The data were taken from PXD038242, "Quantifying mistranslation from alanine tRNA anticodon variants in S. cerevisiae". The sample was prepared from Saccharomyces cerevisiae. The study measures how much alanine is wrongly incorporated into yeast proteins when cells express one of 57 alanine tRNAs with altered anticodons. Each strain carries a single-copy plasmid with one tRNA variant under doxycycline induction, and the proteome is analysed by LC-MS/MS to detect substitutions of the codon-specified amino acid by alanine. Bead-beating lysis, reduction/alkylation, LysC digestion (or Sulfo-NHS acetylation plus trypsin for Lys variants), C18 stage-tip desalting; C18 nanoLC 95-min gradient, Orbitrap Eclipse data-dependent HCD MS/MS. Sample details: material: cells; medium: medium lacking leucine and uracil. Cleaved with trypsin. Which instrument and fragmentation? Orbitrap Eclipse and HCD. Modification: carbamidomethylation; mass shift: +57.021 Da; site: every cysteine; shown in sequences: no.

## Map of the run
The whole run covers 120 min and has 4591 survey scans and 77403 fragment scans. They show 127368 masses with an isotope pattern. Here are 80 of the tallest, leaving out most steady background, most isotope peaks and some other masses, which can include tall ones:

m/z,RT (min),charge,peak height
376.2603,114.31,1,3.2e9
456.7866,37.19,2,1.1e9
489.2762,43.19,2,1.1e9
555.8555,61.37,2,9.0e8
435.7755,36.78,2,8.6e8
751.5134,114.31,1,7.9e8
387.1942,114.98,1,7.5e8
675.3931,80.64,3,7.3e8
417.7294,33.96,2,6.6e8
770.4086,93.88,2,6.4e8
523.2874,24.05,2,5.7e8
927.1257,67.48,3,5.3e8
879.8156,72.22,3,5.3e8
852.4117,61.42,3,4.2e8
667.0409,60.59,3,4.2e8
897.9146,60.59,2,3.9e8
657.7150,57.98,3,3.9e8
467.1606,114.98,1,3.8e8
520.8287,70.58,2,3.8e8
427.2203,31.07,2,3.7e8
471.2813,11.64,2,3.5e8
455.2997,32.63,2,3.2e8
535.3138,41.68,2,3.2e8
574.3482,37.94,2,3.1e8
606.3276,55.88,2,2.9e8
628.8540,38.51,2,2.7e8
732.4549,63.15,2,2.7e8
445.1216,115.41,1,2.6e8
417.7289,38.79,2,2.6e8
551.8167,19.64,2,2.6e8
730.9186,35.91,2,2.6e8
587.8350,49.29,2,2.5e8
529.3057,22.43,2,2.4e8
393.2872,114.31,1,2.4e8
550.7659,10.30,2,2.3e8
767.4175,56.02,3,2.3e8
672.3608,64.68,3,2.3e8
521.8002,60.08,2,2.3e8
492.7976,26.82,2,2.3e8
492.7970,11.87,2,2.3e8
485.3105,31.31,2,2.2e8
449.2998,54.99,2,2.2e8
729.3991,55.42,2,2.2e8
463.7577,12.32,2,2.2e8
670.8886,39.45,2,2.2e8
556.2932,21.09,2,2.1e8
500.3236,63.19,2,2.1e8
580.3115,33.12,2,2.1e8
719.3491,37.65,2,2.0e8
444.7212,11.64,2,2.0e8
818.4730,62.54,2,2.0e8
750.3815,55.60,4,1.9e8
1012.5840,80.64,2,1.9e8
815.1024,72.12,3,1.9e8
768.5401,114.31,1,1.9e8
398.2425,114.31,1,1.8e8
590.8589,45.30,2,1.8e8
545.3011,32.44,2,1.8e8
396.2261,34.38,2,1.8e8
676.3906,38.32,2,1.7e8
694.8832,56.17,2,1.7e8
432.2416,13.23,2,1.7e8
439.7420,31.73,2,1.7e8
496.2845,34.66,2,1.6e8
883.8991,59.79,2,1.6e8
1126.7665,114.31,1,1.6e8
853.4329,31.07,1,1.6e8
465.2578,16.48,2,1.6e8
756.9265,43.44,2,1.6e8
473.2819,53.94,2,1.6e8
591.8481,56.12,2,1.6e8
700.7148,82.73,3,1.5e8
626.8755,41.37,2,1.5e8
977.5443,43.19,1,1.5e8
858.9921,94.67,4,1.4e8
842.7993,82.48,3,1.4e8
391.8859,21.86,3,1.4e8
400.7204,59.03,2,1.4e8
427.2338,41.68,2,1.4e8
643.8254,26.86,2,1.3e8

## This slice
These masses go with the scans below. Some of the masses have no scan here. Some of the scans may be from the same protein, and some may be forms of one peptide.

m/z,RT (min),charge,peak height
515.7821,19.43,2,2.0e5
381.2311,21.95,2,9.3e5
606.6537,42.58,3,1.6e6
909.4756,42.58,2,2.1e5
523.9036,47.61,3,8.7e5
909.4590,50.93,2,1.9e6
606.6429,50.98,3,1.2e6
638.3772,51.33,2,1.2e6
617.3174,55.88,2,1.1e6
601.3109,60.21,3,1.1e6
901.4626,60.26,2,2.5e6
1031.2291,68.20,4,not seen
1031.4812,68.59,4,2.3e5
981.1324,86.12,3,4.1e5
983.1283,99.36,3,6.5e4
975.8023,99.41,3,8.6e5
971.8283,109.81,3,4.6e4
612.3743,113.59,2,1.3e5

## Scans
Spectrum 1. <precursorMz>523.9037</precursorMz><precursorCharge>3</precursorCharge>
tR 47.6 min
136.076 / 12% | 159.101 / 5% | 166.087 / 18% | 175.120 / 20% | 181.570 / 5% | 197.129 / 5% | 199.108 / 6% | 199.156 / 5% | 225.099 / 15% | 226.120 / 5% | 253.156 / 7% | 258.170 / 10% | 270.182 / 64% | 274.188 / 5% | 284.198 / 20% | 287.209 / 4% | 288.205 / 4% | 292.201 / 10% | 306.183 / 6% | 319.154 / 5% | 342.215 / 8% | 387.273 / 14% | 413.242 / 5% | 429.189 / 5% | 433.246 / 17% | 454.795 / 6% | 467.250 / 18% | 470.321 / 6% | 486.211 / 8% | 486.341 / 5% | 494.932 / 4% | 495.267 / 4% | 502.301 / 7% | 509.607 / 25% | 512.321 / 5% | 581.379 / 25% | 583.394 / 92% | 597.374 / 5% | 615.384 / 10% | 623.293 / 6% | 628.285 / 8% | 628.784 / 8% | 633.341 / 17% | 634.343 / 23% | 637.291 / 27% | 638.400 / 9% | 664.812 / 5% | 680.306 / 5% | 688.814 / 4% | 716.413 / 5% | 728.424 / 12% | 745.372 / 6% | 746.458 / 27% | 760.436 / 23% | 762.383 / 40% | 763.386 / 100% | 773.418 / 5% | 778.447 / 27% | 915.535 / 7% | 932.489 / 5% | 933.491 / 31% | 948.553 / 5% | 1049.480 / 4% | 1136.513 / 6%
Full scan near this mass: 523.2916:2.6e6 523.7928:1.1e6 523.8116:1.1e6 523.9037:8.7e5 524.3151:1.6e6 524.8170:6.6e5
Labelled peaks: y1 +F 166.087, b2 +HS 225.099, b4 +GF 429.189, b5 +G 486.211, b11 2+ 637.291, b11-H2O 2+ 628.285, b11-NH3 2+ 628.784, Imm-Y 136.076
Peptide: HSGFGENYRPQMF
Chance of being right: 80%
Alternative assignments: another sequence or form (confidence 20%)

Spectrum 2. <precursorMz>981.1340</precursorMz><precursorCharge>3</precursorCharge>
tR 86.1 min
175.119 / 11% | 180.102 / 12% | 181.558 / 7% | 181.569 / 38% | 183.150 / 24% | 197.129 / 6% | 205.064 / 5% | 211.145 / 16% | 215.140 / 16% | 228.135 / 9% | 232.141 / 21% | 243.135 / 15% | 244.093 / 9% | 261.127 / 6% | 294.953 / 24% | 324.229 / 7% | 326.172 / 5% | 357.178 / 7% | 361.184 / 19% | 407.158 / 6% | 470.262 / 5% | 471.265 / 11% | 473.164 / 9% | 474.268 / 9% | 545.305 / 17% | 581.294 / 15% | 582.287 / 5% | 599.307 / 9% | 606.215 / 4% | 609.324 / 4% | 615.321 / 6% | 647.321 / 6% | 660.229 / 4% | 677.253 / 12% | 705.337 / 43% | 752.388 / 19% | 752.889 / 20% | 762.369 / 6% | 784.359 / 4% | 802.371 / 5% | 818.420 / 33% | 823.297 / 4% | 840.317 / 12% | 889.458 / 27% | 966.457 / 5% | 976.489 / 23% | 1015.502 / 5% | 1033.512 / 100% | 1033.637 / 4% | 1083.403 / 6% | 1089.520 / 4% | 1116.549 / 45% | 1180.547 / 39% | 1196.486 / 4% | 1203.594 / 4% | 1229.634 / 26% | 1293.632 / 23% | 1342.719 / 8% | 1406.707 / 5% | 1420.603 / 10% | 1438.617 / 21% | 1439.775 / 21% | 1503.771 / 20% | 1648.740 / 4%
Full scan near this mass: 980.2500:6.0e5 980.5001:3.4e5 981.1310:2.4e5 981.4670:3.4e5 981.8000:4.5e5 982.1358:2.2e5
Labelled peaks: y1 +R 175.119, y2 +G 232.141, y3 +E 361.184, y4 +L 474.268, y5 +A 545.305, y6 +C 705.337, y7 +L 818.420, y8 +A 889.458, y9 +S 976.489, y10 +G 1033.512, y11 +M[+15.9949] 1180.547, y12 +I 1293.632, y12 2+ 647.321, y13 +I 1406.707, y14 +P 1503.771, y14 2+ 752.388, b2 +EL 243.135, b4 +LN 470.262, b5 +E 599.307, b6 +Y 762.369, b8 +GF 966.457, b13 1438.617, b15 +PI 1648.740, y10-H2O 1015.502, y11-CH4SO 1116.549, y12-CH4SO 1229.634, y12-CH4SO 2+ 615.321, y13-CH4SO 1342.719, y14-CH4SO 1439.775, b5-H2O 581.294, b7-NH3 802.371, b13-H2O 1420.603, a2 215.140, int. PI-CO 183.150, int. M[+15.9949]G 205.064, int. PI 211.145, int. LN 228.135, int. NE 244.093, int. IM[+15.9949] 261.127, int. PII 324.229, int. LNE 357.178, int. NEY 407.158, int. PIIM[+15.9949] 471.265, y14 2+ M+1 752.889
Peptide: ELLNEYGFDGDNAPIIM[+15.9949]GSALCALEGR
Chance of being right: 99%

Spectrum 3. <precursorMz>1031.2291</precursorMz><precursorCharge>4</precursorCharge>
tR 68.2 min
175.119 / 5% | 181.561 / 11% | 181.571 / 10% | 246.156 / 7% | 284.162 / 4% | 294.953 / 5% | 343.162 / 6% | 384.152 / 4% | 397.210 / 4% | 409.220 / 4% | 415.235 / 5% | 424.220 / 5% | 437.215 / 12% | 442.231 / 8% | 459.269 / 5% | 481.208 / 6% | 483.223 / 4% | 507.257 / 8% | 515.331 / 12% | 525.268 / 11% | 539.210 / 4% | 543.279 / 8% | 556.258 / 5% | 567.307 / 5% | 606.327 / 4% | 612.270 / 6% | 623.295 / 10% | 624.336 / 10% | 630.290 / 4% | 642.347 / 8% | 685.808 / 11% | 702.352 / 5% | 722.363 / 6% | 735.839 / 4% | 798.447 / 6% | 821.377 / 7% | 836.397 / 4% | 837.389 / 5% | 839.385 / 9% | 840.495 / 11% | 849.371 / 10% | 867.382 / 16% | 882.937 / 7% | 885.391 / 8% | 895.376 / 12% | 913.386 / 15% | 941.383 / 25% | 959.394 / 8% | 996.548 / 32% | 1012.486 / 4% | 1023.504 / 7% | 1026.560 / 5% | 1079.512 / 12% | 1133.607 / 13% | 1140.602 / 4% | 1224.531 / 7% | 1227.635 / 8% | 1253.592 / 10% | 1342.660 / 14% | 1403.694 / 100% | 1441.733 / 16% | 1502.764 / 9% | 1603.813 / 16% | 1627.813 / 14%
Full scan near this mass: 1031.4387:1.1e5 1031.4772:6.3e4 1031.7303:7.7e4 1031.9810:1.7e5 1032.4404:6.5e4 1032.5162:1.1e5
Labelled peaks: y1 +R 175.119, y4 +VGQ 459.269, y7 +PLE 798.447, y9 +PT 996.548, y10 +H 1133.607, y10 2+ 567.307, y17 2+ 1012.486, y22 2+ 1253.592, b3 +FPK[+42.0106] 415.235, b9 2+ 556.258, b11 2+ +MQ 685.808, b10-H2O 1224.531
Peptide: FPK[+42.0106]EVEDHSMQVM[+15.9949]PGDNVEMECDLIHPTPLEVGQR
Chance of being right: 85%
Alternative assignments: another sequence or form (confidence 15%)

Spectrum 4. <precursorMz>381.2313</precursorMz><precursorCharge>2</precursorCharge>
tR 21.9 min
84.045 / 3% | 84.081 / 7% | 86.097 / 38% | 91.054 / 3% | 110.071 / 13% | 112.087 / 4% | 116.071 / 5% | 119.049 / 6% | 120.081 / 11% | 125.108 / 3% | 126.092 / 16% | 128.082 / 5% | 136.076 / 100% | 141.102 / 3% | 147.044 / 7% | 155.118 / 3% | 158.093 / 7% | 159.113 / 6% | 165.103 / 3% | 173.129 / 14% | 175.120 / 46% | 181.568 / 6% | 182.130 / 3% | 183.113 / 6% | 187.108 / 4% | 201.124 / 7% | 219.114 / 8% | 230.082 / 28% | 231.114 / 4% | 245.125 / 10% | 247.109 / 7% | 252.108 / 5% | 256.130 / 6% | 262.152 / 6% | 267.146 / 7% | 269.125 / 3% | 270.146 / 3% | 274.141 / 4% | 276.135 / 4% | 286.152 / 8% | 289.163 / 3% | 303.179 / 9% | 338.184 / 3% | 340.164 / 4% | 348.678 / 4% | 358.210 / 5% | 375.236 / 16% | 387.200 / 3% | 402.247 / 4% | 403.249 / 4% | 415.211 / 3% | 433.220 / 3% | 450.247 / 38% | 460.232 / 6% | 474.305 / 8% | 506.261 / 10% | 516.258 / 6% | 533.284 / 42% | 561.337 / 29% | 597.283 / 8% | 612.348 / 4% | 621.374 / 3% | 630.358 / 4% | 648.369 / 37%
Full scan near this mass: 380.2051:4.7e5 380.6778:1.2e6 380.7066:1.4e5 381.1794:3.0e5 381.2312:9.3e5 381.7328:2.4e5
Labelled peaks: y1 +R 175.120, y2 +S 262.152, y3 +I 375.236, y4 +V 474.305, y5 +S 561.337, y6 +S 648.369, b2 +LS 201.124, y1-NH3 158.093, y2-NH3 245.125, y3-NH3 358.210, y6-H2O 630.358, b2-H2O 183.113, b3-H2O 270.146, a2 173.129, int. SSV-H2O 256.130, int. SSV 274.141, Imm-L/I 86.097, Imm-R-NH3 112.087
Peptide: LSSVISR
Chance of being right: 98%

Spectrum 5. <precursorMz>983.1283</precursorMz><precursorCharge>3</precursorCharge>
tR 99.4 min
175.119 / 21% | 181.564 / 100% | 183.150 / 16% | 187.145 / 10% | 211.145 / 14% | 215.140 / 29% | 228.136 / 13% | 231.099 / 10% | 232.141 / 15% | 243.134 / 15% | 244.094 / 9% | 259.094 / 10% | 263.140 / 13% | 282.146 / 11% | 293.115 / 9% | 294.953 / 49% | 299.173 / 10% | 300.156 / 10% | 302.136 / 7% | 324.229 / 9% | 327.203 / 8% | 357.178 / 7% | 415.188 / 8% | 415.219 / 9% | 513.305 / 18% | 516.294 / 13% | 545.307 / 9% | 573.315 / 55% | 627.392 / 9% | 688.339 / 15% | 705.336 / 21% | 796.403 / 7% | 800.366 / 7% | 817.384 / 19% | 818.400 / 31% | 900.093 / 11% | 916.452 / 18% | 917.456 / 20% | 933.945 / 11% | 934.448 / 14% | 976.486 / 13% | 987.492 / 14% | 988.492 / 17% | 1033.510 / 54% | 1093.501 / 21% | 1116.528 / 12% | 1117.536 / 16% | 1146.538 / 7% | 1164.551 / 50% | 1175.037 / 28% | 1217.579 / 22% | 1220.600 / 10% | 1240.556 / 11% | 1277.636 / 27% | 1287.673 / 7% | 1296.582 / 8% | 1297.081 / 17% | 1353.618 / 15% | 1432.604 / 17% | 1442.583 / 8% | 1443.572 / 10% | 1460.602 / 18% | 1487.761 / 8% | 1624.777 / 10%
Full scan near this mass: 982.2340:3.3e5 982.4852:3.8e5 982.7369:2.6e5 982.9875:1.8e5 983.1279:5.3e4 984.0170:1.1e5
Compared with scan 2, this peptide measures about 5.98 Da heavier. Recurring here: that scan's b2, y1, y2, y5, y6, y9 and y10.
Labelled peaks: y1 +R 175.119, y2 +G 232.141, y5 +ALE 545.307, y6 +C 705.336, y9 +SAL 976.486, y10 +G 1033.510, y11 +M 1164.551, y12 +I 1277.636, y14 +PI 1487.761, y18 2+ 933.945, y21 2+ +GFD 1093.501, y22 2+ +Y 1175.037, y24 2+ +NE 1296.582, b2 +EL 243.134, b13 1460.602, y11-H2O 1146.538, b13-H2O 1442.583, b13-NH3 1443.572, a2 215.140, a13 1432.604, int. LEG-H2O 282.146, int. LEG 300.156, int. PII 324.229, int. LNE 357.178, y18 2+ M+1 934.448, y24 2+ M+1 1297.081
Peptide: ELLNEYGFDGDNAPIIMGSALCALEGR + a sodium ion in place of a proton (+21.982 Da) (site open)
Chance of being right: 90%

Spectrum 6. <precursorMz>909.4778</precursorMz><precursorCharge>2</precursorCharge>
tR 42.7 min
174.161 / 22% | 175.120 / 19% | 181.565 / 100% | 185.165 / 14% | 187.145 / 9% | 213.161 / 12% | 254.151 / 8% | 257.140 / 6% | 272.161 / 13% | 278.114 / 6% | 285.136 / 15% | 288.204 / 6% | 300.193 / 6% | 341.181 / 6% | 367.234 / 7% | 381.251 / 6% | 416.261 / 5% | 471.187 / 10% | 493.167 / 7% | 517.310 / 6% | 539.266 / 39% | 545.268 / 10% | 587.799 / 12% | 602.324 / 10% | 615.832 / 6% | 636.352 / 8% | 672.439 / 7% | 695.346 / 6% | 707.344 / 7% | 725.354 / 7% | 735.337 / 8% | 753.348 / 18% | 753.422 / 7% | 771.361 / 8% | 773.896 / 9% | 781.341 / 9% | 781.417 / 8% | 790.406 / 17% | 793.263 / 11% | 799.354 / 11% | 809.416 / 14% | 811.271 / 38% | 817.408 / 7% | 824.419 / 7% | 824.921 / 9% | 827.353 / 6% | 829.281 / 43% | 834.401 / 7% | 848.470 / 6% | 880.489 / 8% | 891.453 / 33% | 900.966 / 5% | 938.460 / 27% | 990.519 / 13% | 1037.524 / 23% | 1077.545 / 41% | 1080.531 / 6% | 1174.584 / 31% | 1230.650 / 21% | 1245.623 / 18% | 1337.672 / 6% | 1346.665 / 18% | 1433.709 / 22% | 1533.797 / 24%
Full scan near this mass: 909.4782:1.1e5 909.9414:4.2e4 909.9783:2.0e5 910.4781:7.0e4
Labelled peaks: y1 +R 175.120, y3 +AK[+42.0106] 416.261, y4 +T 517.310, y6 +YE 809.416, y7 +E 938.460, y8 +V 1037.524, y9 +H 1174.584, y9 2+ 587.799, y10 +A 1245.623, y11 +T 1346.665, y12 +S 1433.709, y13 2+ +I 773.896, y14 2+ +T 824.419, b3 +GIT 272.161, b8 781.417, b9 +V 880.489, b3-H2O 254.151, b4-H2O 367.234, a8 753.422, precursor-NH3 2+ 900.966, y14 2+ M+1 824.921
Peptide: GITISTAHVEYETAK[+42.0106]R
Chance of being right: 99%

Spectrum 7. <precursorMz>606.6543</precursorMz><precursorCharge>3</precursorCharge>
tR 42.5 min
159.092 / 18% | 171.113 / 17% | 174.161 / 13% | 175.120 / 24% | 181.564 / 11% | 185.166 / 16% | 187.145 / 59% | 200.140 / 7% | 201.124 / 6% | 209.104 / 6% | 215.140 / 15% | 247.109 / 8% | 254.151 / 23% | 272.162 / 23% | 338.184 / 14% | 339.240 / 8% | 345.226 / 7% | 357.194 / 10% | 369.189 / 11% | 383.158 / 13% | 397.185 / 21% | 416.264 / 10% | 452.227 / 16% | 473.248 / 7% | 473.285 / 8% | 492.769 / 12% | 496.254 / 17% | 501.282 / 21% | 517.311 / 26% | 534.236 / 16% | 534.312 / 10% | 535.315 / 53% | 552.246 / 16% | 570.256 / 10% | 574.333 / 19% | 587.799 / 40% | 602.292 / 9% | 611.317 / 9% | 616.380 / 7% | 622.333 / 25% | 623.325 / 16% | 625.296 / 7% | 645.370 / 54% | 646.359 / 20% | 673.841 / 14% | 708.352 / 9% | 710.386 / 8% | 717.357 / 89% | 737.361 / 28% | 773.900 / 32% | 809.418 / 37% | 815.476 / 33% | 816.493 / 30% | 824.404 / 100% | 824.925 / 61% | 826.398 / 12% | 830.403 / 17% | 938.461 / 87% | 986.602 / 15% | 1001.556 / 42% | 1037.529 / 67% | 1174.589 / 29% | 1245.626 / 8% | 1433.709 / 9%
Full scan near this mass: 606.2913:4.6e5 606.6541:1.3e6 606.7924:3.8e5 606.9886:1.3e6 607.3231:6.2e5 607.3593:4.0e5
The same neutral mass as scan 6, in a different charge state and at about the same time. Recurring here: that scan's y6, y7, y8, y9, y9 2+, y10, y12 and y13 2+.
Labelled peaks: y1 +R 175.120, y2 +K[+42.0106] 345.226, y3 +A 416.264, y4 +T 517.311, y5 +E 646.359, y6 +Y 809.418, y7 +E 938.461, y8 +V 1037.529, y9 +H 1174.589, y9 2+ 587.799, y10 +A 1245.626, y11 2+ +T 673.841, y12 +S 1433.709, y12 2+ 717.357, y13 2+ +I 773.900, b2 +GI 171.113, b3 +T 272.162, b14 2+ 737.361, y12-H2O 2+ 708.352, b3-H2O 254.151, int. IT-CO 187.145, int. IS 201.124, int. AH 209.104, int. IT 215.140, int. STAH 397.185
Peptide: GITISTAHVEYETAK[+42.0106]R
Chance of being right: 99%

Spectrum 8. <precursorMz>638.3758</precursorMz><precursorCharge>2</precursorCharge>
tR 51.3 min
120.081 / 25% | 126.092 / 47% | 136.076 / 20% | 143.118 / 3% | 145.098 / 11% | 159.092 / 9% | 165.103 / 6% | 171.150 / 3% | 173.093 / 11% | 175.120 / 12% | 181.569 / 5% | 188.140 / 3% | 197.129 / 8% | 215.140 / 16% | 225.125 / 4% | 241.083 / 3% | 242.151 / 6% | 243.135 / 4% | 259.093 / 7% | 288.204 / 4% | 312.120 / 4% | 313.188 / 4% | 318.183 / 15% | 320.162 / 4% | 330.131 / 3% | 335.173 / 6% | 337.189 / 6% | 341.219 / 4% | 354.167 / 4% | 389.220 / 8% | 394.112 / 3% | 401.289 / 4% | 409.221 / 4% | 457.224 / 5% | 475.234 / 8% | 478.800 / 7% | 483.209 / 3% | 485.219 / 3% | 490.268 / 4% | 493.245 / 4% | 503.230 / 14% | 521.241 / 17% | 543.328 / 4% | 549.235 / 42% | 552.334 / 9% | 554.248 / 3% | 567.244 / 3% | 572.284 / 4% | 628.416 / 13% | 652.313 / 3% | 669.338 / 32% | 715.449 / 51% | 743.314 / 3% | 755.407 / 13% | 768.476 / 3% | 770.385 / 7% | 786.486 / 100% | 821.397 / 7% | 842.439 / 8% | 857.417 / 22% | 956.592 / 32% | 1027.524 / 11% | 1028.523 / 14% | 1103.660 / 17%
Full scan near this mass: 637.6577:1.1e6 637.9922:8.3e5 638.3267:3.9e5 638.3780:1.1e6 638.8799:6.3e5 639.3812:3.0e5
Labelled peaks: y1 +R 175.120, y2 +L 288.204, y3 +L 401.289, y5 +GK[+42.0106] 628.416, y6 +S 715.449, y7 +A 786.486, y8 +K[+42.0106] 956.592, y8 2+ 478.800, y9 +F 1103.660, y9 2+ 552.334, b2 +TA 173.093, b3 +F 320.162, b4 +K[+42.0106] 490.268, y7-H2O 768.476, y9-H2O 2+ 543.328, a2 145.098, int. K[+42.0106]A 242.151, int. FK[+42.0106] 318.183, int. GK[+42.0106]L 341.219, int. AFK[+42.0106] 389.220, Imm-F 120.081, Imm-K(ac)-NH3 126.092, Imm-K(ac) 143.118
Peptide: TAFK[+42.0106]ASGK[+42.0106]LLR
Chance of being right: 90%

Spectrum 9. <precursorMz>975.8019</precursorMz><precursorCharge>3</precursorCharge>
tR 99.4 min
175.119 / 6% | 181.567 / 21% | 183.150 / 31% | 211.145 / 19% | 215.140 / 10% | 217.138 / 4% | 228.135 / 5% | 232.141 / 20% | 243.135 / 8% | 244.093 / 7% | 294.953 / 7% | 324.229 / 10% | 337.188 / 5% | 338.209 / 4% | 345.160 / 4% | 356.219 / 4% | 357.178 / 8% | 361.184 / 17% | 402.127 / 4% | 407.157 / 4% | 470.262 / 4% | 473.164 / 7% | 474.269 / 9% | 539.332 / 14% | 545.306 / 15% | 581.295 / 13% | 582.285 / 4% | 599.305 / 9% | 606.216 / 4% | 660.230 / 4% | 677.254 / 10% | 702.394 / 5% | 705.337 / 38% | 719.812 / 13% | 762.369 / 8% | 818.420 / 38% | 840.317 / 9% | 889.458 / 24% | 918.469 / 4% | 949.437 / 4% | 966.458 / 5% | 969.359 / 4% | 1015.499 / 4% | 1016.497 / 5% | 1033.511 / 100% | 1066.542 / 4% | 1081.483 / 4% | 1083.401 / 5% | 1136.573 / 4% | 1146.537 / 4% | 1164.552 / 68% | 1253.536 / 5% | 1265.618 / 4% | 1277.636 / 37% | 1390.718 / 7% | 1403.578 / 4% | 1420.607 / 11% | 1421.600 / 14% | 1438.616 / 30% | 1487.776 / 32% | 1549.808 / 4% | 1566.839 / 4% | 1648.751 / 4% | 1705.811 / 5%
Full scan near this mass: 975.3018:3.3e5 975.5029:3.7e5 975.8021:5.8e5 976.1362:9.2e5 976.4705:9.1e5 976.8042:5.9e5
Relative to scan 2, this peptide measures about 16.00 Da lighter. Recurring here: scan 2's y2, y3, y4, y5, y6, y7, y8 and y10. Moved by the same mass: scan 2's y11 to 1164.552, y12 to 1277.636, y13 to 1390.718, y14 to 1487.776.
Labelled peaks: y1 +R 175.119, y2 +G 232.141, y3 +E 361.184, y4 +L 474.269, y5 +A 545.306, y6 +C 705.337, y7 +L 818.420, y8 +A 889.458, y10 +GS 1033.511, y11 +M 1164.552, y12 +I 1277.636, y13 +I 1390.718, y14 +P 1487.776, b2 +EL 243.135, b3 +L 356.219, b4 +N 470.262, b5 +E 599.305, b6 +Y 762.369, b8 +GF 966.458, b9 +D 1081.483, b11 +GD 1253.536, b13 +NA 1438.616, b15 +PI 1648.751, y10-H2O 1015.499, y11-H2O 1146.537, b3-H2O 338.209, b5-H2O 581.295, b8-NH3 949.437, b13-H2O 1420.607, b13-NH3 1421.600, a2 215.140, int. PI-CO 183.150, int. PI 211.145, int. LN 228.135, int. NE 244.093, int. PII 324.229, int. ALC 345.160, int. LNE 357.178, int. DGDN 402.127, int. NEY 407.157, y10-H2O M+1 1016.497
Peptide: ELLNEYGFDGDNAPIIMGSALCALEGR
Chance of being right: 99%

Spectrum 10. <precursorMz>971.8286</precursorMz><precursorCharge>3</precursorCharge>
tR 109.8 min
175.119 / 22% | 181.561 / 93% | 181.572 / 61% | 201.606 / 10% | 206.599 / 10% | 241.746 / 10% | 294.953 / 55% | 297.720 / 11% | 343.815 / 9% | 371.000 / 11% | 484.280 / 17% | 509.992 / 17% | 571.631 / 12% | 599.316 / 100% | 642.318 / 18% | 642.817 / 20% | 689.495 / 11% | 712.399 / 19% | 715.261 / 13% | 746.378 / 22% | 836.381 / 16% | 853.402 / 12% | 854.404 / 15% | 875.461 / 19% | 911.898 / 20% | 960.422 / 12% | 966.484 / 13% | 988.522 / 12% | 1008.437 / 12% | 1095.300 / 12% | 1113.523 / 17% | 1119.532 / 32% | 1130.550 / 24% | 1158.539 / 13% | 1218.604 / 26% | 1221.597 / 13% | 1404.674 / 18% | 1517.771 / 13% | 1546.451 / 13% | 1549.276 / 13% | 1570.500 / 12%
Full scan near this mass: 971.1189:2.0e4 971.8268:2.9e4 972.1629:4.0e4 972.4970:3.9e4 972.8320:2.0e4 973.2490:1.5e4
Labelled peaks: y1 +R 175.119, y5 599.316, y6 +I 712.399, y7 +Y 875.461, y9 +DE 1119.532, y10 +V 1218.604, y12 +DA 1404.674, b8 853.402, b9 +I 966.484, b10 +M[+15.9949] 1113.523, b11 2+ +K[+42.0106] 642.318, b8-NH3 836.381, b11 2+ M+1 642.817
Peptide: QPEIGEQAIM[+15.9949]K[+42.0106]LLDAVDEYIPTPER
Chance of being right: 99%

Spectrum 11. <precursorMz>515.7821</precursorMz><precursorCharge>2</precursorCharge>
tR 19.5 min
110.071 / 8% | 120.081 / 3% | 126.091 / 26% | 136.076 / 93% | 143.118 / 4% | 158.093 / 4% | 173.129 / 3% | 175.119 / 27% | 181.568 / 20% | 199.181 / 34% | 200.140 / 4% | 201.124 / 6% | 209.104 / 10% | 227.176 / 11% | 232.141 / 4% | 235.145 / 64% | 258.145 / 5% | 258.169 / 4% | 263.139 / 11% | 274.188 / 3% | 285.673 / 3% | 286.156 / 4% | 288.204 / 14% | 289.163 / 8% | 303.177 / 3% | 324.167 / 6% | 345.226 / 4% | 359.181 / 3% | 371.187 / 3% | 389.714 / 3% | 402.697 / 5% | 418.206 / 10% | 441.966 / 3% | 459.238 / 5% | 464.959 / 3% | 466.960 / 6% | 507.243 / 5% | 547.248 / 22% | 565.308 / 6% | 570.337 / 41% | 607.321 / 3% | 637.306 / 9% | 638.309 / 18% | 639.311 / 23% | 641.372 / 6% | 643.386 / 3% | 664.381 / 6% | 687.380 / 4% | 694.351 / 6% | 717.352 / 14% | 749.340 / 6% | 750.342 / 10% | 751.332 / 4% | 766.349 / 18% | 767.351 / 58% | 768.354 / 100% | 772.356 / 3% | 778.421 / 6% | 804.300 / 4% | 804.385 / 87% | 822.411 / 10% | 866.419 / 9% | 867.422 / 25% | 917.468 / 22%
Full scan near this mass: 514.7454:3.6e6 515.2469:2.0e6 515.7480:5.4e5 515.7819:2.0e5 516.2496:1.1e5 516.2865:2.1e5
Labelled peaks: y1 +R 175.119, y2 +G 232.141, y3 +G 289.163, y4 +E 418.206, y5 +E 547.248, y6 +K[+42.0106] 717.352, y6 2+ 359.181, y7 +S 804.385, y7 2+ 402.697, y8 +L 917.468, y8 2+ 459.238, b2 +IL 227.176, y1-NH3 158.093, a2 199.181, Imm-K(ac)-NH3 126.091, Imm-K(ac) 143.118
Peptide: ILSK[+42.0106]EEGGR
Chance of being right: 99%

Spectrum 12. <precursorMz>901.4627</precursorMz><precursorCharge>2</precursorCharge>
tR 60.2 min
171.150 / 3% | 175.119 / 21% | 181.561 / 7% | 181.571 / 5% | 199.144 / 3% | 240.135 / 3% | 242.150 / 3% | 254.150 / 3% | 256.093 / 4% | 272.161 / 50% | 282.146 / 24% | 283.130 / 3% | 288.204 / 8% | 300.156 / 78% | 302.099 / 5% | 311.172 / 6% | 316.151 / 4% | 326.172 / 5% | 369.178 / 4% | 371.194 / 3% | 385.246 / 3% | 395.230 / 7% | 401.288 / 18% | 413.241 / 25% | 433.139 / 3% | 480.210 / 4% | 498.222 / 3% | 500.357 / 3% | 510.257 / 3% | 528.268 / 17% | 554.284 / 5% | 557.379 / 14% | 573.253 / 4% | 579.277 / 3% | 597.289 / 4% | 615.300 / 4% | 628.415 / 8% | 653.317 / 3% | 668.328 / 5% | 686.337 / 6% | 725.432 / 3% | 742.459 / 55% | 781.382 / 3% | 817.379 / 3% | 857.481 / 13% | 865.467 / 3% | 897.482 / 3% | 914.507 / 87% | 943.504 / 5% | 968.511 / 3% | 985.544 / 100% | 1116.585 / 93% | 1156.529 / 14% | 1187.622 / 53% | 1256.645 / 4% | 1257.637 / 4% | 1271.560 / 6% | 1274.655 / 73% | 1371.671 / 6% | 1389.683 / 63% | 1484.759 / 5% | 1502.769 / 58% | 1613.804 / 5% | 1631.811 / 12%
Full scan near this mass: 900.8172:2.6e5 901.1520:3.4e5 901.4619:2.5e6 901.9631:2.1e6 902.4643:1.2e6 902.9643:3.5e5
Labelled peaks: y1 +R 175.119, y2 +L 288.204, y3 +L 401.288, y4 +V 500.357, y5 +G 557.379, y6 +A 628.415, y7 +N 742.459, y8 +D 857.481, y9 +G 914.507, y10 +A 985.544, y11 +M 1116.585, y12 +A 1187.622, y13 +S 1274.655, y14 +D 1389.683, y15 +L 1502.769, y16 +E 1631.811, b2 +K[+42.0106]E 300.156, b3 +L 413.241, b4 +D 528.268, b5 +S 615.300, b6 +A 686.337, b7 +M 817.379, y7-NH3 725.432, y9-NH3 897.482, y10-NH3 968.511, y13-H2O 1256.645, y13-NH3 1257.637, y14-H2O 1371.671, y15-H2O 1484.759, y16-H2O 1613.804, b2-H2O 282.146, b2-NH3 283.130, b3-H2O 395.230, b4-H2O 510.257, b5-H2O 597.289, b6-H2O 668.328, a2 272.161, a3 385.246, int. LDS 316.151
Peptide: K[+42.0106]ELDSAMAGDNAGVLLR
Chance of being right: 99%

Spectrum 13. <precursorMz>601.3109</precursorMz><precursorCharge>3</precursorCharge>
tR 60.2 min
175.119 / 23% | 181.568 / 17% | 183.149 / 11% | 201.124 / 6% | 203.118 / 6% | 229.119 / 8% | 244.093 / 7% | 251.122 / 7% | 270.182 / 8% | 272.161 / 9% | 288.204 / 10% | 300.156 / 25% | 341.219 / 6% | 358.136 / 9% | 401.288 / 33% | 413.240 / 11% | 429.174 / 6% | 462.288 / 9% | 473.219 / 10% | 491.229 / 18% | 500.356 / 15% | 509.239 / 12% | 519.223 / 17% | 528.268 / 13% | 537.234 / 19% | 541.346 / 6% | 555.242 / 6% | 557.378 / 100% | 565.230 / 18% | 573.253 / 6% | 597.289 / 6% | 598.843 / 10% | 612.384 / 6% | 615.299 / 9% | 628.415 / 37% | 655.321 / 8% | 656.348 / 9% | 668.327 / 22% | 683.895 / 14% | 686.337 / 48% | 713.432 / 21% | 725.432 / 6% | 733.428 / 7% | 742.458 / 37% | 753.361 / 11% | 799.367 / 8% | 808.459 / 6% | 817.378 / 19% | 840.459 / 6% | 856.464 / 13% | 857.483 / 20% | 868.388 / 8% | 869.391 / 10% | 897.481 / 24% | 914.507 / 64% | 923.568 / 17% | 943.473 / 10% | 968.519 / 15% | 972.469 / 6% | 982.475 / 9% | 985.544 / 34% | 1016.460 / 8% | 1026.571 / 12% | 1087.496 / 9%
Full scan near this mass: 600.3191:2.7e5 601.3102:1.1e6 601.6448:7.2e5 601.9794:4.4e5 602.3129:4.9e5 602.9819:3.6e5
Same neutral mass as scan 12, in a different charge state and at about the same time. Recurring here: scan 12's y3, y4, y5, y6, y7, y8, y9 and y10.
Labelled peaks: y1 +R 175.119, y2 +L 288.204, y3 +L 401.288, y4 +V 500.356, y5 +G 557.378, y6 +A 628.415, y7 +N 742.458, y8 +D 857.483, y9 +G 914.507, y10 +A 985.544, b2 +K[+42.0106]E 300.156, b3 +L 413.240, b4 +D 528.268, b5 +S 615.299, b6 +A 686.337, b7 +M 817.378, b9 2+ +AG 473.219, y7-NH3 725.432, y8-NH3 840.459, y9-NH3 897.481, y10-NH3 968.519, b5-H2O 597.289, b6-H2O 668.327, b7-H2O 799.367, a2 272.161, int. LD-CO 201.124, int. LD 229.119, int. AGD 244.093, int. GVL 270.182, int. AGVL 341.219, int. AGDN 358.136
Peptide: K[+42.0106]ELDSAMAGDNAGVLLR
Chance of being right: 85%
Alternative assignments: [+42.0106]-KELDSAMAGDNAGVLLR (confidence 15%)
Localization is not certain.

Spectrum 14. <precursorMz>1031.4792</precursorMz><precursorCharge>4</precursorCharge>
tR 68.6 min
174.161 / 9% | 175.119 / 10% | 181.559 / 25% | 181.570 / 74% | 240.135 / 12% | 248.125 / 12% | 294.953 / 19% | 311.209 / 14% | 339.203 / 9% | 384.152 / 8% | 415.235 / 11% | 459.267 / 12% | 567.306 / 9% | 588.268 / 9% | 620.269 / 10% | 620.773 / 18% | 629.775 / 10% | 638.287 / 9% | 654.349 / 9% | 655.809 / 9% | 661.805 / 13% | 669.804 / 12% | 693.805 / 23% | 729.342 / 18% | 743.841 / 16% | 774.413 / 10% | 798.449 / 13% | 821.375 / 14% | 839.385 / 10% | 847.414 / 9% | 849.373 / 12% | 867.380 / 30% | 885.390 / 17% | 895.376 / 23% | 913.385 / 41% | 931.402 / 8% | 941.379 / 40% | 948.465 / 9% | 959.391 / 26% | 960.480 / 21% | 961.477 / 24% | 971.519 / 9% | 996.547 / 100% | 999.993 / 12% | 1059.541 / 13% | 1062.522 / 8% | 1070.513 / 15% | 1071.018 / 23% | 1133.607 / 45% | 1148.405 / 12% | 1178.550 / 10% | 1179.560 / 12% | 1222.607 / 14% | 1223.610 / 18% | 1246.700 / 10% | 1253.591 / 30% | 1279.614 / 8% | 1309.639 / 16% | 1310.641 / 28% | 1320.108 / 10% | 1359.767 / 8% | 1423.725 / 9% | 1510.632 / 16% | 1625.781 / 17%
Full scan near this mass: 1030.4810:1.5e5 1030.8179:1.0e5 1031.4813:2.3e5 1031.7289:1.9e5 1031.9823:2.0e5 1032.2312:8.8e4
Labelled peaks: y1 +R 175.119, y4 +VGQ 459.267, y7 +PLE 798.449, y9 +PT 996.547, y10 +H 1133.607, y10 2+ 567.306, y11 +I 1246.700, y12 +L 1359.767, y22 2+ 1253.591, b3 +FPK[+42.0106] 415.235, b10 2+ 629.775, b11 2+ +Q 693.805, b10-H2O 2+ 620.773, int. PGDN 384.152
Peptide: FPK[+42.0106]EVEDHSM[+15.9949]QVMPGDNVEMECDLIHPTPLEVGQR via the M+1 peak
Chance of being right: 85%
Alternative assignments: another sequence or form (confidence 15%)

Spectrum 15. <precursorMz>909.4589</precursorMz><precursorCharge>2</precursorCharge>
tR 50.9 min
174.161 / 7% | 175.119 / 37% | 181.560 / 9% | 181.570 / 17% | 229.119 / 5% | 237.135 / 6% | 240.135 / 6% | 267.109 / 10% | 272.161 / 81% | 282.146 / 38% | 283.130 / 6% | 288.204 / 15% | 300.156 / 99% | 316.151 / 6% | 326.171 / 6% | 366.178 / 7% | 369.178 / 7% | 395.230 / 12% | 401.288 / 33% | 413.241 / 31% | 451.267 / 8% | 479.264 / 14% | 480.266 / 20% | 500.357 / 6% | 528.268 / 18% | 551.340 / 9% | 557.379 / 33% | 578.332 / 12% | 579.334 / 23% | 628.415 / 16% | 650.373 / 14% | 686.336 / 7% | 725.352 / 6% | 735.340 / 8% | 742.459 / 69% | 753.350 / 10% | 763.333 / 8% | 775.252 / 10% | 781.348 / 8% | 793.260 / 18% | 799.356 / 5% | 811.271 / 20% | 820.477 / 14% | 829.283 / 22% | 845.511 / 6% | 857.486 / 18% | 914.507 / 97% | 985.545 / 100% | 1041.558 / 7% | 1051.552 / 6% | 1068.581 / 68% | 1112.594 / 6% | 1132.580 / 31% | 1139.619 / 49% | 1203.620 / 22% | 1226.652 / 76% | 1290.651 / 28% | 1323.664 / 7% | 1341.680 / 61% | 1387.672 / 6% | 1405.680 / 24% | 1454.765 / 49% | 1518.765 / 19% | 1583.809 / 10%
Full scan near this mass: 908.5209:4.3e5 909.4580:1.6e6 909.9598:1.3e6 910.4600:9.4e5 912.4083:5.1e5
Relative to scan 13, the neutral mass is about 15.99 Da heavier. The peaks in common include scan 13's y3, y4, y5, y6, y7, y8, y9 and y10.
Labelled peaks: y1 +R 175.119, y2 +L 288.204, y3 +L 401.288, y4 +V 500.357, y5 +G 557.379, y6 +A 628.415, y7 +N 742.459, y8 +D 857.486, y9 +G 914.507, y10 +A 985.545, y11 +M[+15.9949] 1132.580, y12 +A 1203.620, y13 +S 1290.651, y14 +D 1405.680, y15 +L 1518.765, b2 +K[+42.0106]E 300.156, b3 +L 413.241, b4 +D 528.268, b6 +SA 686.336, y11-CH4SO 1068.581, y12-CH4SO 1139.619, y13-CH4SO 1226.652, y14-CH4SO 1341.680, y14-H2O 1387.672, y15-CH4SO 1454.765, y16-CH4SO 1583.809, b2-H2O 282.146, b2-NH3 283.130, b3-H2O 395.230, a2 272.161, int. LD 229.119, int. LDS 316.151
Peptide: K[+42.0106]ELDSAM[+15.9949]AGDNAGVLLR
Chance of being right: 90%
Alternative assignments: [+42.0106]-KELDSAM[+15.9949]AGDNAGVLLR (confidence 10%)
Localization is not certain.

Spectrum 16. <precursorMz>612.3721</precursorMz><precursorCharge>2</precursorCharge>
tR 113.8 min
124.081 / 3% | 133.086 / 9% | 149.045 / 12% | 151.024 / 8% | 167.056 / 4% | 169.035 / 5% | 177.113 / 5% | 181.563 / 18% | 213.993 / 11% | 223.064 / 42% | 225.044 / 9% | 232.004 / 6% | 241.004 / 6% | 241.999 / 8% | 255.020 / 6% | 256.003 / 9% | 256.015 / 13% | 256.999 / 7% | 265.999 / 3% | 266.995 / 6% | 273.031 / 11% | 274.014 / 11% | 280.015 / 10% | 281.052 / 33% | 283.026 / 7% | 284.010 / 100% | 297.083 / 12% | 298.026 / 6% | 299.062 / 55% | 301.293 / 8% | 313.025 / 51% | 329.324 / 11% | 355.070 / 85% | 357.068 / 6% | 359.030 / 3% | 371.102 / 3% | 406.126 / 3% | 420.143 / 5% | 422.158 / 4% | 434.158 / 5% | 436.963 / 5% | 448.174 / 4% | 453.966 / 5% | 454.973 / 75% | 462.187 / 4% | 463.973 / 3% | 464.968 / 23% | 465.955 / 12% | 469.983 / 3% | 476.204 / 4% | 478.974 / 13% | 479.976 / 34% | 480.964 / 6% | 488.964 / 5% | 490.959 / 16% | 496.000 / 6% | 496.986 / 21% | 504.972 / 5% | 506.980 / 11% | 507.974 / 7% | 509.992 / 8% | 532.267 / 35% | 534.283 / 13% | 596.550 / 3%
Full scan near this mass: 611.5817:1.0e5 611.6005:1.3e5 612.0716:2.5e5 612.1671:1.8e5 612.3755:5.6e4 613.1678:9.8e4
Labelled peaks: no assignments
Peptide: none found

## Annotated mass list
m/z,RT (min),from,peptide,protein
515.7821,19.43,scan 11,ILSK[+42.0106]EEGGR,TUF1
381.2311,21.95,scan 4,LSSVISR,TUF1
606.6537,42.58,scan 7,GITISTAHVEYETAK[+42.0106]R,TUF1
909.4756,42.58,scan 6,GITISTAHVEYETAK[+42.0106]R,TUF1
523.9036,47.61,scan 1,HSGFGENYRPQMF (uncertain),"TUF1, if the peptide is right"
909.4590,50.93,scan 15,K[+42.0106]ELDSAM[+15.9949]AGDNAGVLLR (site uncertain),TUF1
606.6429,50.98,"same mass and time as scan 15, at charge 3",K[+42.0106]ELDSAM[+15.9949]AGDNAGVLLR (site uncertain),TUF1
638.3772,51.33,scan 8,TAFK[+42.0106]ASGK[+42.0106]LLR,TUF1
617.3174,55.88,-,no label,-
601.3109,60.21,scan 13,K[+42.0106]ELDSAMAGDNAGVLLR (site uncertain),TUF1
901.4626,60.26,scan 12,K[+42.0106]ELDSAMAGDNAGVLLR,TUF1
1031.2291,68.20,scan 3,FPK[+42.0106]EVEDHSMQVM[+15.9949]PGDNVEMECDLIHPTPLEVGQR,TUF1
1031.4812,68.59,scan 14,FPK[+42.0106]EVEDHSM[+15.9949]QVMPGDNVEMECDLIHPTPLEVGQR via the M+1 peak,TUF1
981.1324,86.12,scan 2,ELLNEYGFDGDNAPIIM[+15.9949]GSALCALEGR,TUF1
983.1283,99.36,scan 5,ELLNEYGFDGDNAPIIMGSALCALEGR + a sodium ion in place of a proton (+21.982 Da) (site open),TUF1
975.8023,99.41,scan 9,ELLNEYGFDGDNAPIIMGSALCALEGR,TUF1
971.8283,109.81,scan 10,QPEIGEQAIM[+15.9949]K[+42.0106]LLDAVDEYIPTPER,TUF1
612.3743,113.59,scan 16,no label,-

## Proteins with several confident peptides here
- Scans 2, 3, 4, 5, 6, 7, 8, 9, 10, 11, 12, 13, 14 and 15: 8 peptides of Elongation factor Tu, mitochondrial (TUF1, P02992). These scans cover residues 12-29, 96-111, 192-243, 303-319, 350-358 and 383-417 of its 437 residues. Scan 1 may belong here too.